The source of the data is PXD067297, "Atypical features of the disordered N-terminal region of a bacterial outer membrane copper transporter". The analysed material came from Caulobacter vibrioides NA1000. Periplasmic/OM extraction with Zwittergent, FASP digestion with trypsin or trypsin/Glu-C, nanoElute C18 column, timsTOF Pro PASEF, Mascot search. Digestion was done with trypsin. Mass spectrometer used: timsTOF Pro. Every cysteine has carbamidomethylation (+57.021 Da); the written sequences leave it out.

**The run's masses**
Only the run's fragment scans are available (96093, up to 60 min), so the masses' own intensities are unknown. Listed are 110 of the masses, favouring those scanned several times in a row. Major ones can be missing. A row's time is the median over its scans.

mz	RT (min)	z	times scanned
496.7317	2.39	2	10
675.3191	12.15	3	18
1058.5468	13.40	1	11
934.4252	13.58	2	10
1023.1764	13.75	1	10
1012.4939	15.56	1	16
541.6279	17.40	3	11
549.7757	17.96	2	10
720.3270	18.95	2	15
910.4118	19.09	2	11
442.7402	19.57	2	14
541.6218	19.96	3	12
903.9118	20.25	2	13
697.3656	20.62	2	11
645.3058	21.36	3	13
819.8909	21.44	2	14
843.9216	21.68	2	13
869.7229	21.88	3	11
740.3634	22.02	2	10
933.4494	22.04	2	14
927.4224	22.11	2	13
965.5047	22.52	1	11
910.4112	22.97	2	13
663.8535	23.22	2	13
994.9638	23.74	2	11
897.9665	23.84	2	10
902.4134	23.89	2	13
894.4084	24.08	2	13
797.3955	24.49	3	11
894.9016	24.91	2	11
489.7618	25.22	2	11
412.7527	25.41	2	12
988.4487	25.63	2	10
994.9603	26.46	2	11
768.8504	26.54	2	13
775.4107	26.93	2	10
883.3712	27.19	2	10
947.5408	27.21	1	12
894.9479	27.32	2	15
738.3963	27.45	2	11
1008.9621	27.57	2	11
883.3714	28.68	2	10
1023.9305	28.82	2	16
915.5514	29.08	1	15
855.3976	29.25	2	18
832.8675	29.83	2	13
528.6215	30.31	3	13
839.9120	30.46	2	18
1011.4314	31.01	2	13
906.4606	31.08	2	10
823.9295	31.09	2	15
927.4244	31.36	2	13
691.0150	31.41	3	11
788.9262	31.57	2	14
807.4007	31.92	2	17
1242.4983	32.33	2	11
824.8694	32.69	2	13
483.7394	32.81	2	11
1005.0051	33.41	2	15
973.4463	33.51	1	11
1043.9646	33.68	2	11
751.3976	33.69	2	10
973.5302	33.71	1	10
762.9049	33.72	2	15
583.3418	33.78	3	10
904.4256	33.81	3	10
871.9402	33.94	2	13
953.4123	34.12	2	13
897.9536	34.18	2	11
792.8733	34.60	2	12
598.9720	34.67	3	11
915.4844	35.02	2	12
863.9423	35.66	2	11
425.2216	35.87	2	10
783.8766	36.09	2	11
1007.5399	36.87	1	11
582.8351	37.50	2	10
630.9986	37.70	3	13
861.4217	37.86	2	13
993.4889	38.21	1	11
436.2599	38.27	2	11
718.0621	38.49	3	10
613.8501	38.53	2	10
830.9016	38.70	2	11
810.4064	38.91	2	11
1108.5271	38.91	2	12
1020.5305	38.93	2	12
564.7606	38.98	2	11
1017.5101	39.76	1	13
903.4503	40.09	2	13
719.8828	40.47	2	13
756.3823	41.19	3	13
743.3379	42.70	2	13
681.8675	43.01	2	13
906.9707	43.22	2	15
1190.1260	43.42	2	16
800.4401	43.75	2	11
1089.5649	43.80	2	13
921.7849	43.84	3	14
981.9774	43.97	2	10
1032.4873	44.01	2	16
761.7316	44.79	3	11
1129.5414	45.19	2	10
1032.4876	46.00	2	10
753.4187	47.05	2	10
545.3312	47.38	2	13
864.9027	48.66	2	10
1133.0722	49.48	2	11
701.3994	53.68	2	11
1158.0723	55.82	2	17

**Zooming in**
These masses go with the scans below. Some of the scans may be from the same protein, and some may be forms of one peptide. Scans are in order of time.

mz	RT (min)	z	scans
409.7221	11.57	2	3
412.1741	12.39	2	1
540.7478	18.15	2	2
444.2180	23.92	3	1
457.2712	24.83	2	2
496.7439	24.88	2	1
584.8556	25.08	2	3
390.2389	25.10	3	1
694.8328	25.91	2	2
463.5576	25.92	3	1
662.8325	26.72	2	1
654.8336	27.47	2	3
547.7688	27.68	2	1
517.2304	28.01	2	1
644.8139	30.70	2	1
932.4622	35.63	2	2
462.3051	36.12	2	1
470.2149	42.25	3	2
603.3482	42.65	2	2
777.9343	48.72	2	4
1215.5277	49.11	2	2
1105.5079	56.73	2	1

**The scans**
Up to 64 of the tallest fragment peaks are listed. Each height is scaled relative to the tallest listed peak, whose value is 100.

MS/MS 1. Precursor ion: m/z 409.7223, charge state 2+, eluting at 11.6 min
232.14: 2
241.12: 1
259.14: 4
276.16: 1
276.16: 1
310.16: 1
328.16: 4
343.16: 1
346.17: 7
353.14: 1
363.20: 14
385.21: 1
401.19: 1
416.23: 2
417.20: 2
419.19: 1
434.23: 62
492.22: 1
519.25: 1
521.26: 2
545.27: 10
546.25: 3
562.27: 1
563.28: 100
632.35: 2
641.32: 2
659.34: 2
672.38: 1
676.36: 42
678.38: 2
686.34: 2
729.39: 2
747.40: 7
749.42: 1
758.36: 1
Best match: AALEASTR, fairly high, 95%
Source protein: Enoyl-[acyl-carrier-protein] reductase [NADH] (fabI, A0A0H3CEH0)
Annotated peaks: [(259.14, "y2-NH3"), (276.16, "y2"), (346.17, "y3-NH3"), (363.20, "y3"), (385.21, "b4"), (416.23, "y4-H2O"), (417.20, "y4-NH3"), (434.23, "y4"), (545.27, "y5-H2O"), (546.25, "y5-NH3"), (563.28, "y5"), (659.34, "y6-NH3"), (676.36, "y6"), (729.39, "y7-H2O"), (747.40, "y7")]

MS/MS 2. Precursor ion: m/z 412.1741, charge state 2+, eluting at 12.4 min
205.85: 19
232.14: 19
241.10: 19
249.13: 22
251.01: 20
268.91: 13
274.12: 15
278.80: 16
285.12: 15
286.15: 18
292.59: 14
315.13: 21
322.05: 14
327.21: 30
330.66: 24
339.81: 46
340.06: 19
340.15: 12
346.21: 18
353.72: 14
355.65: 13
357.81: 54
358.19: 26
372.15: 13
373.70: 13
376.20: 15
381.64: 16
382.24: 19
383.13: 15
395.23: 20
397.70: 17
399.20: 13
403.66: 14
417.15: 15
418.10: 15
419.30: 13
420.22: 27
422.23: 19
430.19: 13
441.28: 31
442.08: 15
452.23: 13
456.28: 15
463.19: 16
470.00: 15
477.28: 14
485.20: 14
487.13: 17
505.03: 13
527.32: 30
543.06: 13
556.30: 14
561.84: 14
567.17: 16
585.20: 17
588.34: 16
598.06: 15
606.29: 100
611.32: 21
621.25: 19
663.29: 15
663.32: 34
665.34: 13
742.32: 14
Best match: CGADWSK, fairly high, 90%
Source protein: Ferrochelatase (hemH, B8GW40)
Annotated peaks: [(403.66, "p-NH3++"), (420.22, "y3"), (606.29, "y5"), (663.32, "y6")]

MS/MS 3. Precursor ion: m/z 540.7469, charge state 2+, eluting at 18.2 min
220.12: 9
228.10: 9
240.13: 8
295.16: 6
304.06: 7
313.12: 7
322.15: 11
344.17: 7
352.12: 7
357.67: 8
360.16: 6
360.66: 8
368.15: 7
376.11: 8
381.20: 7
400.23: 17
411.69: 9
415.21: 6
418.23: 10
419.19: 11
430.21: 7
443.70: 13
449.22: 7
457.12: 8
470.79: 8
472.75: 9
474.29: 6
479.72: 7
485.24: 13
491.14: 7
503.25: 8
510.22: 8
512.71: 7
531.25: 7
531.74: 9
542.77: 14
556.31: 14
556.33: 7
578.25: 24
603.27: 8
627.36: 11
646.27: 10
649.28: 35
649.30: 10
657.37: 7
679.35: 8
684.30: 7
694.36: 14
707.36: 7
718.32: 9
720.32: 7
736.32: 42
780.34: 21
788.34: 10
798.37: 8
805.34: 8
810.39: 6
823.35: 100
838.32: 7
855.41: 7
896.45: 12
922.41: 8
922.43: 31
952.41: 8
Best match: GTVSSACGWR, high, 99%
Source protein: Ferrochelatase (hemH, B8GW40)
Annotated peaks: [(240.13, "b3-H2O"), (344.17, "y2-NH3"), (418.23, "y3"), (485.24, "b6-H2O"), (503.25, "b6"), (531.74, "p-H2O++"), (578.25, "y4"), (649.28, "y5"), (718.32, "y6-H2O"), (736.32, "y6"), (805.34, "y7-H2O"), (823.35, "y7"), (922.43, "y8")]

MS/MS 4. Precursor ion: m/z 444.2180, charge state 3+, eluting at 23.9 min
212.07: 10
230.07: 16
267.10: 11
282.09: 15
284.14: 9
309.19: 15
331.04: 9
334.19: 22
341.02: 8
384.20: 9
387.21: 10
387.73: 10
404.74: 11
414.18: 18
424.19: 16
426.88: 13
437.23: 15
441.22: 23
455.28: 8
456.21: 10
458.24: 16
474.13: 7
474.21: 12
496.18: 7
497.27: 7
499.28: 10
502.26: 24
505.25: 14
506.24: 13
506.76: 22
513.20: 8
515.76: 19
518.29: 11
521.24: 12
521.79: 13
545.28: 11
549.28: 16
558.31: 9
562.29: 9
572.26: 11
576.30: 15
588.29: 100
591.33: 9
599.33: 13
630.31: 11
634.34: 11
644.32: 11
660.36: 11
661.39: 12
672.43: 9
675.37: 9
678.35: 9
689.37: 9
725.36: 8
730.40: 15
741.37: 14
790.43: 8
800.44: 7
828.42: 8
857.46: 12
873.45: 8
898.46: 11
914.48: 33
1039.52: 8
Best match: EATDGGLVFHER, fairly high, 90%
Source protein: Limonene-1,2-epoxide hydrolase (CCNA_03056, A0A0H3CC86)
Annotated peaks: [(384.20, "internal-VFH"), (414.18, "internal-FHE"), (424.19, "y3-NH3"), (441.22, "y3"), (513.20, "b6-H2O"), (588.29, "y4"), (800.44, "y6"), (857.46, "y7"), (914.48, "y8")]

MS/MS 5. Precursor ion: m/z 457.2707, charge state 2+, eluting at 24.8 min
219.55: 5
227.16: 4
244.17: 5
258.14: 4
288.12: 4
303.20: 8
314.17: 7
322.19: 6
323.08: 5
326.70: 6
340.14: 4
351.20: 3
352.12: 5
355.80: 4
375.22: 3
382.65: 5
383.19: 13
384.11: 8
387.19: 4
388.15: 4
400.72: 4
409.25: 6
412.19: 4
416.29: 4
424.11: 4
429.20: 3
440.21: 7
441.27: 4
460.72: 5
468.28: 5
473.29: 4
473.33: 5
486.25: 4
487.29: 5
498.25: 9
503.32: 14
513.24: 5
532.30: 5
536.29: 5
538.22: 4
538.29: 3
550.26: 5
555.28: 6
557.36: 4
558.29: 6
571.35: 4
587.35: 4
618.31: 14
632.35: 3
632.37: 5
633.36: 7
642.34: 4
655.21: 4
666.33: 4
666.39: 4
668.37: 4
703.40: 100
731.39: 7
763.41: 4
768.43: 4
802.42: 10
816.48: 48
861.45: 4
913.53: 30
Best match: PLAESIGVK, high, 99%
Source protein: Enoyl-[acyl-carrier-protein] reductase [NADH] (fabI, A0A0H3CEH0)
Annotated peaks: [(288.12, "internal-AES"), (303.20, "y3"), (314.17, "internal-LAE"), (387.19, "internal-ESIG"), (416.29, "y4"), (498.25, "b5"), (503.32, "y5"), (632.35, "y6"), (703.40, "y7"), (816.48, "y8"), (913.53, "p")]

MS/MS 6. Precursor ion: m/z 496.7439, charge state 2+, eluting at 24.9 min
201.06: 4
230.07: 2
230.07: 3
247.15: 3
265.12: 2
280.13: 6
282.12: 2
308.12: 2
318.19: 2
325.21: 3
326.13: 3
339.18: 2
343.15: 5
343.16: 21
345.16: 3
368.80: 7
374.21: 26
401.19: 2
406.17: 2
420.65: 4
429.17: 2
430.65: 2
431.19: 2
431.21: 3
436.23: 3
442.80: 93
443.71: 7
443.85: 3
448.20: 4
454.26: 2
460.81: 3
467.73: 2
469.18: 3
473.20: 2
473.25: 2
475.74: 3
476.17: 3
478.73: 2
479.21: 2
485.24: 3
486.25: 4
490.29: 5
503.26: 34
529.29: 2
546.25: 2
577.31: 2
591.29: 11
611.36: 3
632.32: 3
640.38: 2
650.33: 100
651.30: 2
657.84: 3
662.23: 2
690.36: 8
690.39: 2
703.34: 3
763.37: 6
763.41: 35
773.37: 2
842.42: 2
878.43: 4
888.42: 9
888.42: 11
Best match: no reliable match

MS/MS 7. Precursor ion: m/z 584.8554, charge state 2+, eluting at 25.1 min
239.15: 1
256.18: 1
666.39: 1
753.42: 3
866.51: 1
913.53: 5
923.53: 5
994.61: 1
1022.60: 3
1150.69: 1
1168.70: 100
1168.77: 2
Best match: VRPLAESIGVK, high, 99%
Source protein: Enoyl-[acyl-carrier-protein] reductase [NADH] (fabI, A0A0H3CEH0)
Annotated peaks: [(239.15, "b2-NH3"), (256.18, "b2"), (666.39, "b6"), (753.42, "b7"), (866.51, "b8"), (913.53, "y9"), (923.53, "b9"), (994.61, "a10"), (1022.60, "b10"), (1168.70, "p")]

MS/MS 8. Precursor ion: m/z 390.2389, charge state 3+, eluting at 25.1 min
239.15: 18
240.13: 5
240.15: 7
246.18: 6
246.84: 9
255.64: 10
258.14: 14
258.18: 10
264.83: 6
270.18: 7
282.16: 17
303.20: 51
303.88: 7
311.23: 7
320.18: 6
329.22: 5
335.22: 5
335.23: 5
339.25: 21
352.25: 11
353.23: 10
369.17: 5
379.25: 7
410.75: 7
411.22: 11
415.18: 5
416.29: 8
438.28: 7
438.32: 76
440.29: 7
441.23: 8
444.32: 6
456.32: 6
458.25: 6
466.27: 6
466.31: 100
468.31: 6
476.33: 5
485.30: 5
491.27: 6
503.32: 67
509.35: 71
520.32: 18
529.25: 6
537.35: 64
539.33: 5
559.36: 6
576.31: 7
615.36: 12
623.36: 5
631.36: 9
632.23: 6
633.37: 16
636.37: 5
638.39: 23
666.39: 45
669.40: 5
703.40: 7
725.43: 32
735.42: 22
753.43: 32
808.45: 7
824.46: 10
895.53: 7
Relative to scan 5, the neutral mass is about 255.17 Da heavier. Shared peaks include that scan's y3, y5 and y7. Moved by the same mass: scan 5's b5 to 753.43 (b7 here).
Best match: VRPLAESIGVK, high, 99%
Source protein: Enoyl-[acyl-carrier-protein] reductase [NADH] (fabI, A0A0H3CEH0)
Annotated peaks: [(239.15, "b2-NH3"), (240.13, "internal-SIG-H2O"), (246.18, "y2"), (258.14, "internal-SIG"), (270.18, "internal-IGV"), (303.20, "y3"), (335.22, "b3-H2O"), (353.23, "b3"), (411.22, "internal-PLAE"), (438.28, "internal-RPLA"), (438.32, "a4"), (466.31, "b4"), (503.32, "y5"), (509.35, "a5"), (520.32, "b5-NH3"), (537.35, "b5"), (638.39, "a6"), (666.39, "b6"), (703.40, "y7"), (725.43, "a7"), (735.42, "b7-H2O"), (753.43, "b7"), (895.53, "y9-H2O")]

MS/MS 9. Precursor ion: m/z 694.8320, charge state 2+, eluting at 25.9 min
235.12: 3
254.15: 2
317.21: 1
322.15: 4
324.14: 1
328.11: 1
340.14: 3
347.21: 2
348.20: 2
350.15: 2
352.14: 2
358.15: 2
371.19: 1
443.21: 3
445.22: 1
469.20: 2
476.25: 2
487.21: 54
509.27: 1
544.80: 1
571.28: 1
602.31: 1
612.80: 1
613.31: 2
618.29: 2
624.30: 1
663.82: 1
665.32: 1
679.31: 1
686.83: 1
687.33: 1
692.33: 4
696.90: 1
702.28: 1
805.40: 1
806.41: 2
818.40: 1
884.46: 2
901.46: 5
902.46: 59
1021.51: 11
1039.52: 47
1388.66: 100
Best match: YWHPLTDETAR, high, 99%
Source protein: Ferrochelatase (hemH, B8GW40)
Annotated peaks: [(322.15, "a2"), (347.21, "y3"), (348.20, "internal-HPL"), (350.15, "b2"), (443.21, "y8-NH3++"), (469.20, "b3-H2O"), (476.25, "y4"), (487.21, "b3"), (613.31, "y10++"), (692.33, "y6"), (805.40, "y7"), (884.46, "y8-H2O"), (902.46, "y8"), (1021.51, "y9-H2O"), (1039.52, "y9"), (1388.66, "p")]

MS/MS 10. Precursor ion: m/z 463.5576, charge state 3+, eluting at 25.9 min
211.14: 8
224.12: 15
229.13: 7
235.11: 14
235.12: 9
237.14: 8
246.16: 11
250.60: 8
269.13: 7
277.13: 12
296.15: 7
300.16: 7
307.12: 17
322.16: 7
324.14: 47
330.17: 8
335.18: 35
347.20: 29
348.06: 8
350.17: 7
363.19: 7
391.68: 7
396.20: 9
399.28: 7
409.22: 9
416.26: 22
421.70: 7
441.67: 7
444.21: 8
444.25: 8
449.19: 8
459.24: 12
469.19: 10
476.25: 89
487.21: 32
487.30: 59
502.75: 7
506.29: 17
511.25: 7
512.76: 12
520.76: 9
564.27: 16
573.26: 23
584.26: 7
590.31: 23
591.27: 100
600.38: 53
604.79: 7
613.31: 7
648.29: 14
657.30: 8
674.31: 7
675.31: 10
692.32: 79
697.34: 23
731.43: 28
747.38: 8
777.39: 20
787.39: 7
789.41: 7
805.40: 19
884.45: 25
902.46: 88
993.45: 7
Same neutral mass as scan 9, at another charge and at about the same time. The peaks in common include scan 9's b3, y3, y4, y6, y7, y8 and y10++.
Best match: YWHPLTDETAR, high, 99%
Source protein: Ferrochelatase (hemH, B8GW40)
Annotated peaks: [(229.13, "y2-NH3"), (235.12, "internal-HP"), (246.16, "y2"), (296.15, "internal-WH-CO"), (322.16, "a2"), (324.14, "internal-WH"), (330.17, "internal-LTD"), (347.20, "y3"), (469.19, "b3-H2O"), (476.25, "y4"), (487.21, "b3"), (511.25, "y9-H2O++"), (573.26, "y5-H2O"), (584.26, "b4"), (591.27, "y5"), (604.79, "y10-NH3++"), (613.31, "y10++"), (657.30, "internal-PLTDET"), (674.31, "y6-H2O"), (675.31, "y6-NH3"), (692.32, "y6"), (697.34, "b5"), (787.39, "y7-H2O"), (805.40, "y7"), (884.45, "y8-H2O"), (902.46, "y8")]

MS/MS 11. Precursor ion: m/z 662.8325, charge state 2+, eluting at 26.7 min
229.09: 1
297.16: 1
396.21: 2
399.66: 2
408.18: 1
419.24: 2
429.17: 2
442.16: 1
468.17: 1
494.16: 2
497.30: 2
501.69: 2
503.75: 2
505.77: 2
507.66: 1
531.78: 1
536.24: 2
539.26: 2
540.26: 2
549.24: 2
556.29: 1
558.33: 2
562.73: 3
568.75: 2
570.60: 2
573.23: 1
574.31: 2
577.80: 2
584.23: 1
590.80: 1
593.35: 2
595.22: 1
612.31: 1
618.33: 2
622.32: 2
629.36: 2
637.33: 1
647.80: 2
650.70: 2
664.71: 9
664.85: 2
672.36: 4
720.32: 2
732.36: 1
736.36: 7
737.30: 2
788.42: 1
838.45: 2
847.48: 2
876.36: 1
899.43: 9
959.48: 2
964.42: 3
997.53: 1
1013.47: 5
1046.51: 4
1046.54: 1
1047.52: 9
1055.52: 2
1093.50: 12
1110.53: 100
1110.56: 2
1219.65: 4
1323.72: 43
Best match: TIPNYNTM[+15.9949]GVAK, high, 99%
Source protein: Enoyl-[acyl-carrier-protein] reductase [NADH] (fabI, A0A0H3CEH0)
Annotated peaks: [(612.31, "y11++"), (622.32, "y6"), (736.36, "y7"), (899.43, "y8"), (1013.47, "y9"), (1093.50, "y10-NH3"), (1110.53, "y10")]

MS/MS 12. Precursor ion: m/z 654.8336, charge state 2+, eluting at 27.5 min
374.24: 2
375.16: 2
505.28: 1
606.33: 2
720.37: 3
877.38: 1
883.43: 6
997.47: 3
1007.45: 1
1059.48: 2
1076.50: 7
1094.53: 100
Relative to scan 11, this peptide measures about 16.00 Da lighter. Shifted by that mass: scan 11's y6 to 606.33, y7 to 720.37, y8 to 883.43, y9 to 997.47, y10 to 1094.53.
Best match: TIPNYNTMGVAK, high, 99%
Source protein: Enoyl-[acyl-carrier-protein] reductase [NADH] (fabI, A0A0H3CEH0)
Annotated peaks: [(374.24, "y4"), (375.16, "internal-PNY"), (505.28, "y5"), (606.33, "y6"), (720.37, "y7"), (883.43, "y8"), (997.47, "y9"), (1094.53, "y10")]

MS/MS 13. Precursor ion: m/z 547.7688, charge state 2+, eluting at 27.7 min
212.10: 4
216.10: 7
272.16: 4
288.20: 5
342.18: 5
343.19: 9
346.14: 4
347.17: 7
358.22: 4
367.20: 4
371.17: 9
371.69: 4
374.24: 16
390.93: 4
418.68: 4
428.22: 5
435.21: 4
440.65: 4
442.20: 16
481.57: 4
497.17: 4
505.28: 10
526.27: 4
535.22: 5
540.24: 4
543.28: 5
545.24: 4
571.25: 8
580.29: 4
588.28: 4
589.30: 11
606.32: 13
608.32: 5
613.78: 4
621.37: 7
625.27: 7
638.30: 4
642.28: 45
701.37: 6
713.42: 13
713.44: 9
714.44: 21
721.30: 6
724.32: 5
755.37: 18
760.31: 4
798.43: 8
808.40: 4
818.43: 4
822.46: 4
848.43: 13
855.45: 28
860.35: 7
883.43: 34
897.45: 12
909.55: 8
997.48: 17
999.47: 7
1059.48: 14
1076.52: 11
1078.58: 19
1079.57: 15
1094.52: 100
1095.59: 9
Relative to scan 12, this peptide measures about 214.13 Da lighter. The peaks in common include that scan's y4, y5, y6, y8 and y9.
Best match: PNYNTMGVAK, high, 99%
Source protein: Enoyl-[acyl-carrier-protein] reductase [NADH] (fabI, A0A0H3CEH0)
Annotated peaks: [(212.10, "b2"), (347.17, "a3"), (374.24, "y4"), (505.28, "y5"), (589.30, "y6-NH3"), (606.32, "y6"), (721.30, "b6"), (760.31, "b7-H2O"), (860.35, "b8-NH3"), (883.43, "y8"), (997.48, "y9"), (1094.52, "p")]

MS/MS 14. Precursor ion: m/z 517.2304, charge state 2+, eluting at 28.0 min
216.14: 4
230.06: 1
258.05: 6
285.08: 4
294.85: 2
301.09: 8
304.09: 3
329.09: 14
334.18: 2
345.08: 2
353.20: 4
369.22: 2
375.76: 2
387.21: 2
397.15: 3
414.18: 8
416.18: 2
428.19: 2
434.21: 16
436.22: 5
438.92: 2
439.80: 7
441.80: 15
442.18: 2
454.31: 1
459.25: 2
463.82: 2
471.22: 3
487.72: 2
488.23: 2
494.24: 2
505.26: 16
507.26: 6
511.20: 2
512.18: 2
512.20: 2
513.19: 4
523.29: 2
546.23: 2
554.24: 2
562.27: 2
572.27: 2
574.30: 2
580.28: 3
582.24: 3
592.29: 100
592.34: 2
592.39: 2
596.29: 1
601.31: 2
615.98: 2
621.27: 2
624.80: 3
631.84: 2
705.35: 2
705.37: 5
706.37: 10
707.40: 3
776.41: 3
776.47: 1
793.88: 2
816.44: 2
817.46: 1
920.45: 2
Best match: CN[-17.0265]AISAGAMR, fairly high, 90%
Source protein: Enoyl-[acyl-carrier-protein] reductase [NADH] (fabI, A0A0H3CEH0)
Annotated peaks: [(230.06, "a2"), (258.05, "b2"), (301.09, "a3"), (329.09, "b3"), (414.18, "a4"), (434.21, "y4"), (442.18, "b4"), (488.23, "y5-NH3"), (505.26, "y5"), (511.20, "b5-H2O"), (512.18, "b5-NH3"), (582.24, "b6-H2O"), (592.29, "y6"), (705.37, "y7"), (776.41, "y8")]

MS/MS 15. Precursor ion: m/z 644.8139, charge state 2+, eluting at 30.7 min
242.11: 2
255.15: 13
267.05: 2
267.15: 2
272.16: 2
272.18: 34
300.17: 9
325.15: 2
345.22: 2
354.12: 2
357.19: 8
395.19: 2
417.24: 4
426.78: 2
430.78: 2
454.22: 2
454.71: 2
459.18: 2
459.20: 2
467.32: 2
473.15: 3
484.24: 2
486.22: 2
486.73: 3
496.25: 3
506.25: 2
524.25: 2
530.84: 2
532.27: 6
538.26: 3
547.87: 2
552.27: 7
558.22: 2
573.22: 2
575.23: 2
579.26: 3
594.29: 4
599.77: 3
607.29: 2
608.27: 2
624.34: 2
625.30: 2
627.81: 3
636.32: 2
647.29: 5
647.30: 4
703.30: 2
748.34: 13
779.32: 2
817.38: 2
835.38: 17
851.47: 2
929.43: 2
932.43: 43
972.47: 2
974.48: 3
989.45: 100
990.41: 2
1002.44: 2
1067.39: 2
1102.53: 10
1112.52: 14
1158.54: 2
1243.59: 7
Best match: WIGPSTDDEIR, high, 99%
Source protein: Ferrochelatase (hemH, B8GW40)
Annotated peaks: [(272.18, "a2"), (300.17, "b2"), (357.19, "b3"), (417.24, "y3"), (486.22, "y9-H2O++"), (486.73, "y9-NH3++"), (532.27, "y4"), (647.30, "y5"), (748.34, "y6"), (817.38, "y7-H2O"), (835.38, "y7"), (932.43, "y8"), (989.45, "y9"), (1102.53, "y10")]

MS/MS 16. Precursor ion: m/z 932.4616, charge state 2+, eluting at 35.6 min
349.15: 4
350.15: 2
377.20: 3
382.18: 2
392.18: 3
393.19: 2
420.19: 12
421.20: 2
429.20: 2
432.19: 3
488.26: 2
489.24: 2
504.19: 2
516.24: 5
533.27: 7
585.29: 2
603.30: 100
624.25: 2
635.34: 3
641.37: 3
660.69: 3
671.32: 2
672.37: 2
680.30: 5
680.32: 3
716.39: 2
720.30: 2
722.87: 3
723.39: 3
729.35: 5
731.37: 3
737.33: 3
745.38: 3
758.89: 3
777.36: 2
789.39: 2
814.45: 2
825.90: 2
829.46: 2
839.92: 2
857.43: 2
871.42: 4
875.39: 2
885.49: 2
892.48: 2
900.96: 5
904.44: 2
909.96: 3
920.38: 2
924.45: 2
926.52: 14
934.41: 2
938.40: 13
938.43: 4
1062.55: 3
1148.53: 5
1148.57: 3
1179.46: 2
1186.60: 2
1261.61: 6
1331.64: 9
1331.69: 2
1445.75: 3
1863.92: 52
Best match: ANYAIM[+15.9949]GGGSPLLPETEK, high, 99%
Source protein: Ferrochelatase (hemH, B8GW40)
Annotated peaks: [(349.15, "b3"), (377.20, "y3"), (420.19, "b4"), (516.24, "b5-NH3"), (533.27, "b5"), (585.29, "y5-H2O"), (603.30, "y5"), (680.30, "b6"), (716.39, "y6"), (720.30, "b7-NH3"), (722.87, "y14++"), (737.33, "b7"), (829.46, "y7"), (839.92, "y16++"), (920.38, "b10-H2O"), (926.52, "y8"), (938.40, "b10"), (1148.53, "b12"), (1261.61, "b13"), (1331.64, "y13"), (1863.92, "p")]

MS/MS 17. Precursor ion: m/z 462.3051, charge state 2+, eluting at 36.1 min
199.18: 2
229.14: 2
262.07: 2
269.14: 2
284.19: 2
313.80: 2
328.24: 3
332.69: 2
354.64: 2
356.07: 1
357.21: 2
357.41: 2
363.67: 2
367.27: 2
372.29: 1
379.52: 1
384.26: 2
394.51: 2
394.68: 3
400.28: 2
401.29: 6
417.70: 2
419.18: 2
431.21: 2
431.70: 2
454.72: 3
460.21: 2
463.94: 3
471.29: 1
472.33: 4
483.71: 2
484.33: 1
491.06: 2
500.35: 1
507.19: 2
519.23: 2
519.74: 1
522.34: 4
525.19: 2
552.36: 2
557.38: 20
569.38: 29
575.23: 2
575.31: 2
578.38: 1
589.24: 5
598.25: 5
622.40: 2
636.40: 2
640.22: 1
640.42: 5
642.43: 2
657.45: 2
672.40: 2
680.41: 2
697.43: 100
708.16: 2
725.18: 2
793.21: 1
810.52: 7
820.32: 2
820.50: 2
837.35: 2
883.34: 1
Best match: IIGAPALIR, high, 99%
Source protein: Ferrochelatase (hemH, B8GW40)
Annotated peaks: [(199.18, "a2"), (284.19, "b3"), (384.26, "y3-NH3"), (401.29, "y3"), (472.33, "y4"), (569.38, "y5"), (636.40, "b7"), (640.42, "y6"), (680.41, "y7-NH3"), (697.43, "y7"), (810.52, "y8")]

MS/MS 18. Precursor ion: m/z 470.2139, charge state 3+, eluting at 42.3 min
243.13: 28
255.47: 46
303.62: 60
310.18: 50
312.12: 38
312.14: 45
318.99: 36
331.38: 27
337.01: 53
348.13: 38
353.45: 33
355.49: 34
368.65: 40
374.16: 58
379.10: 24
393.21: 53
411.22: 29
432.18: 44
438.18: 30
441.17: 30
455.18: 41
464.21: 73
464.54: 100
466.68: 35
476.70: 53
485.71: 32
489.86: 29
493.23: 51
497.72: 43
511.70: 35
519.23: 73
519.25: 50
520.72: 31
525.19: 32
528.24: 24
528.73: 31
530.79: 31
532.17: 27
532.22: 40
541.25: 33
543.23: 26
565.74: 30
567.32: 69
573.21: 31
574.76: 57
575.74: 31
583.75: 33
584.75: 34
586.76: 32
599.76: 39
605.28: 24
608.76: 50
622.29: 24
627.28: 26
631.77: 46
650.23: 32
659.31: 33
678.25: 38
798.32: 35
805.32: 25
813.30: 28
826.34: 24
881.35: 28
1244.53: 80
Best match: unknown

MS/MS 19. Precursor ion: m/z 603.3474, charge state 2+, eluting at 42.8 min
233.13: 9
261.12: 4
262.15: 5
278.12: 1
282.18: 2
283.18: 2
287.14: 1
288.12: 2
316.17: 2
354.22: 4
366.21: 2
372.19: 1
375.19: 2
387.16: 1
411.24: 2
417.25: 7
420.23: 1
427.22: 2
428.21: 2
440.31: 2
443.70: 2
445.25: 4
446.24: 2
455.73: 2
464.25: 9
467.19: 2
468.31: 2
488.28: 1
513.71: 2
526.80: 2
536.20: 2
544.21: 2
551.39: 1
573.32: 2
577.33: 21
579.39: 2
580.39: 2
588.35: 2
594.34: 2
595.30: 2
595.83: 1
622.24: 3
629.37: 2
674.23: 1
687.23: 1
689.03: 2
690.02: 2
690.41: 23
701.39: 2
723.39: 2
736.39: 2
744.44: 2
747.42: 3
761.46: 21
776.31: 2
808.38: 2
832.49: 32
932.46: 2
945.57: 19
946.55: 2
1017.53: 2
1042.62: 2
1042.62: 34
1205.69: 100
Best match: YPLAALISTTR, high, 99%
Source protein: Ferrochelatase (hemH, B8GW40)
Annotated peaks: [(233.13, "a2"), (261.12, "b2"), (417.25, "a4"), (445.25, "b4"), (446.24, "y4-H2O"), (464.25, "y4"), (577.33, "y5"), (579.39, "internal-PLAALI"), (594.34, "p-H2O++"), (629.37, "b6"), (690.41, "y6"), (761.46, "y7"), (832.49, "y8"), (945.57, "y9"), (1042.62, "y10"), (1205.69, "p")]

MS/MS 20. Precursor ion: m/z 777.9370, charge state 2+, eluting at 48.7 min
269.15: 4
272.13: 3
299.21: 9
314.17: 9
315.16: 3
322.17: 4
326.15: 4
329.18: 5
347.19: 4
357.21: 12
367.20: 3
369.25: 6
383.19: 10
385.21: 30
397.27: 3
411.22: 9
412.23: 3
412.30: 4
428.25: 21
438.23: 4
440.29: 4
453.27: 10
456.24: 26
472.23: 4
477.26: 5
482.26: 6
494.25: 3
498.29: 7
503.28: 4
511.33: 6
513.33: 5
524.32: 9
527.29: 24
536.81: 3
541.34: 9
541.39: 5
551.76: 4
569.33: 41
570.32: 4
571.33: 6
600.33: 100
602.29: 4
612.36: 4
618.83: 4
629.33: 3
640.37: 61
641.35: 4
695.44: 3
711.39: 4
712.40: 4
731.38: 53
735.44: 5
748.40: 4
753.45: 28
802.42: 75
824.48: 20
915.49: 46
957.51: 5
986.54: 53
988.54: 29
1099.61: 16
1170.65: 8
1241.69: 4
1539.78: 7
Best match: ALEAALALAMPGVEAK, fairly high, 90%
Source protein: Ferrochelatase (hemH, B8GW40)
Annotated peaks: [(314.17, "b3"), (329.18, "y3-H2O"), (347.19, "y3"), (357.21, "a4"), (367.20, "b4-H2O"), (369.25, "internal-ALAL"), (383.19, "internal-PGVE"), (385.21, "b4"), (428.25, "y4-H2O"), (438.23, "b5-H2O"), (456.24, "b5"), (503.28, "y5"), (569.33, "b6"), (600.33, "y6"), (640.37, "b7"), (731.38, "y7"), (735.44, "b8-H2O"), (753.45, "b8"), (802.42, "y8"), (824.48, "b9"), (915.49, "y9"), (986.54, "y10"), (1099.61, "y11"), (1170.65, "y12"), (1241.69, "y13")]

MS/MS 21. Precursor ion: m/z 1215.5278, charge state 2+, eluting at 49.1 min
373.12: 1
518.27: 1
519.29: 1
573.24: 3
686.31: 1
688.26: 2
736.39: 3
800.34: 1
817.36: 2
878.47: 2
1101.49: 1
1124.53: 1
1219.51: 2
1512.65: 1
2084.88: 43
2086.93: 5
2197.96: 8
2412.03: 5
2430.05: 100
Best match: TMIPCDVTDDASMDAAFAEIEK, fairly high, 90%
Source protein: Enoyl-[acyl-carrier-protein] reductase [NADH] (fabI, A0A0H3CEH0)
Annotated peaks: [(373.12, "internal-PCD"), (573.24, "internal-PCDVT"), (688.26, "internal-PCDVTD"), (817.36, "b7"), (878.47, "y8"), (1124.53, "y10"), (1512.65, "y14"), (2084.88, "y19"), (2197.96, "y20"), (2430.05, "p")]

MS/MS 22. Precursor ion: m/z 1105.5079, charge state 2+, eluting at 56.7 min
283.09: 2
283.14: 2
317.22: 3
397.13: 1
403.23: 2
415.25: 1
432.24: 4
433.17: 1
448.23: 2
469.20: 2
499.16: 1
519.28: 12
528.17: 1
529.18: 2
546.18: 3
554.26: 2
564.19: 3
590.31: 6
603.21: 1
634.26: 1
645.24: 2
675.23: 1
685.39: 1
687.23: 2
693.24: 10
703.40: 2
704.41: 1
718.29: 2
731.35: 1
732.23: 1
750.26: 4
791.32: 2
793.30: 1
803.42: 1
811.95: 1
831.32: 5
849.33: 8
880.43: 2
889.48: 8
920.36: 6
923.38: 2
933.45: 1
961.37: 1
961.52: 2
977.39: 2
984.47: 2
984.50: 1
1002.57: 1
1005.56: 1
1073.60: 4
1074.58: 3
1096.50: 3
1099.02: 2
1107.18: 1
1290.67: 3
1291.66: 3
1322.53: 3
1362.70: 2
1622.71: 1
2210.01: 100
Best match: EDTSMEGVAGCALWLASDLGK, high, 99%
Source protein: Enoyl-[acyl-carrier-protein] reductase [NADH] (fabI, A0A0H3CEH0)
Annotated peaks: [(317.22, "y3"), (432.24, "y4"), (519.28, "y5"), (546.18, "b5-H2O"), (564.19, "b5"), (590.31, "y6"), (675.23, "b6-H2O"), (685.39, "y7-H2O"), (693.24, "b6"), (703.40, "y7"), (750.26, "b7"), (831.32, "b8-H2O"), (849.33, "b8"), (880.43, "y17-H2O++"), (889.48, "y8"), (920.36, "b9"), (977.39, "b10"), (1002.57, "y9"), (1073.60, "y10"), (1096.50, "p-H2O++"), (1290.67, "y12"), (1291.66, "y12 M+1"), (2210.01, "p")]

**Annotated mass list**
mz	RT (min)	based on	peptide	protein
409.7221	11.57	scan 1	AALEASTR	fabI
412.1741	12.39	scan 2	CGADWSK	hemH
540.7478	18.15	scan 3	GTVSSACGWR	hemH
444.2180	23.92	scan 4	EATDGGLVFHER	Limonene-1,2-epoxide hydrolase (A0A0H3CC86)
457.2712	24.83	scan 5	PLAESIGVK	fabI
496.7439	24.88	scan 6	unlabelled	-
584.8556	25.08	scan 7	VRPLAESIGVK	fabI
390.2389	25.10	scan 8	VRPLAESIGVK	fabI
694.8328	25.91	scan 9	YWHPLTDETAR	hemH
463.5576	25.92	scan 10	YWHPLTDETAR	hemH
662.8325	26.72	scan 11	TIPNYNTM[+15.9949]GVAK	fabI
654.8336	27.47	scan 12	TIPNYNTMGVAK	fabI
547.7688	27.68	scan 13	PNYNTMGVAK	fabI
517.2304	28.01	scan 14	CN[-17.0265]AISAGAMR	fabI
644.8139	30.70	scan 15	WIGPSTDDEIR	hemH
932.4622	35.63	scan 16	ANYAIM[+15.9949]GGGSPLLPETEK	hemH
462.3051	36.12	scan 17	IIGAPALIR	hemH
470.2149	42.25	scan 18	unlabelled	-
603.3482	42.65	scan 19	YPLAALISTTR	hemH
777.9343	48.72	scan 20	ALEAALALAMPGVEAK	hemH
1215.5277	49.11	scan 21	TMIPCDVTDDASMDAAFAEIEK	fabI
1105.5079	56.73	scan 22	EDTSMEGVAGCALWLASDLGK	fabI

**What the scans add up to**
- Scans 1, 5, 7, 8, 11, 12, 13, 14, 21 and 22: 8 peptides of Enoyl-[acyl-carrier-protein] reductase [NADH] (fabI, A0A0H3CEH0). These scans cover residues 57-89, 161-180, 193-202 and 227-247 of its 271 residues.
- Scans 2, 3, 9, 10, 15, 16, 17, 19 and 20: 8 peptides of Ferrochelatase (hemH, B8GW40). These scans cover residues 34-53, 59-76, 80-95, 102-112, 240-250 and 322-338 of its 347 residues.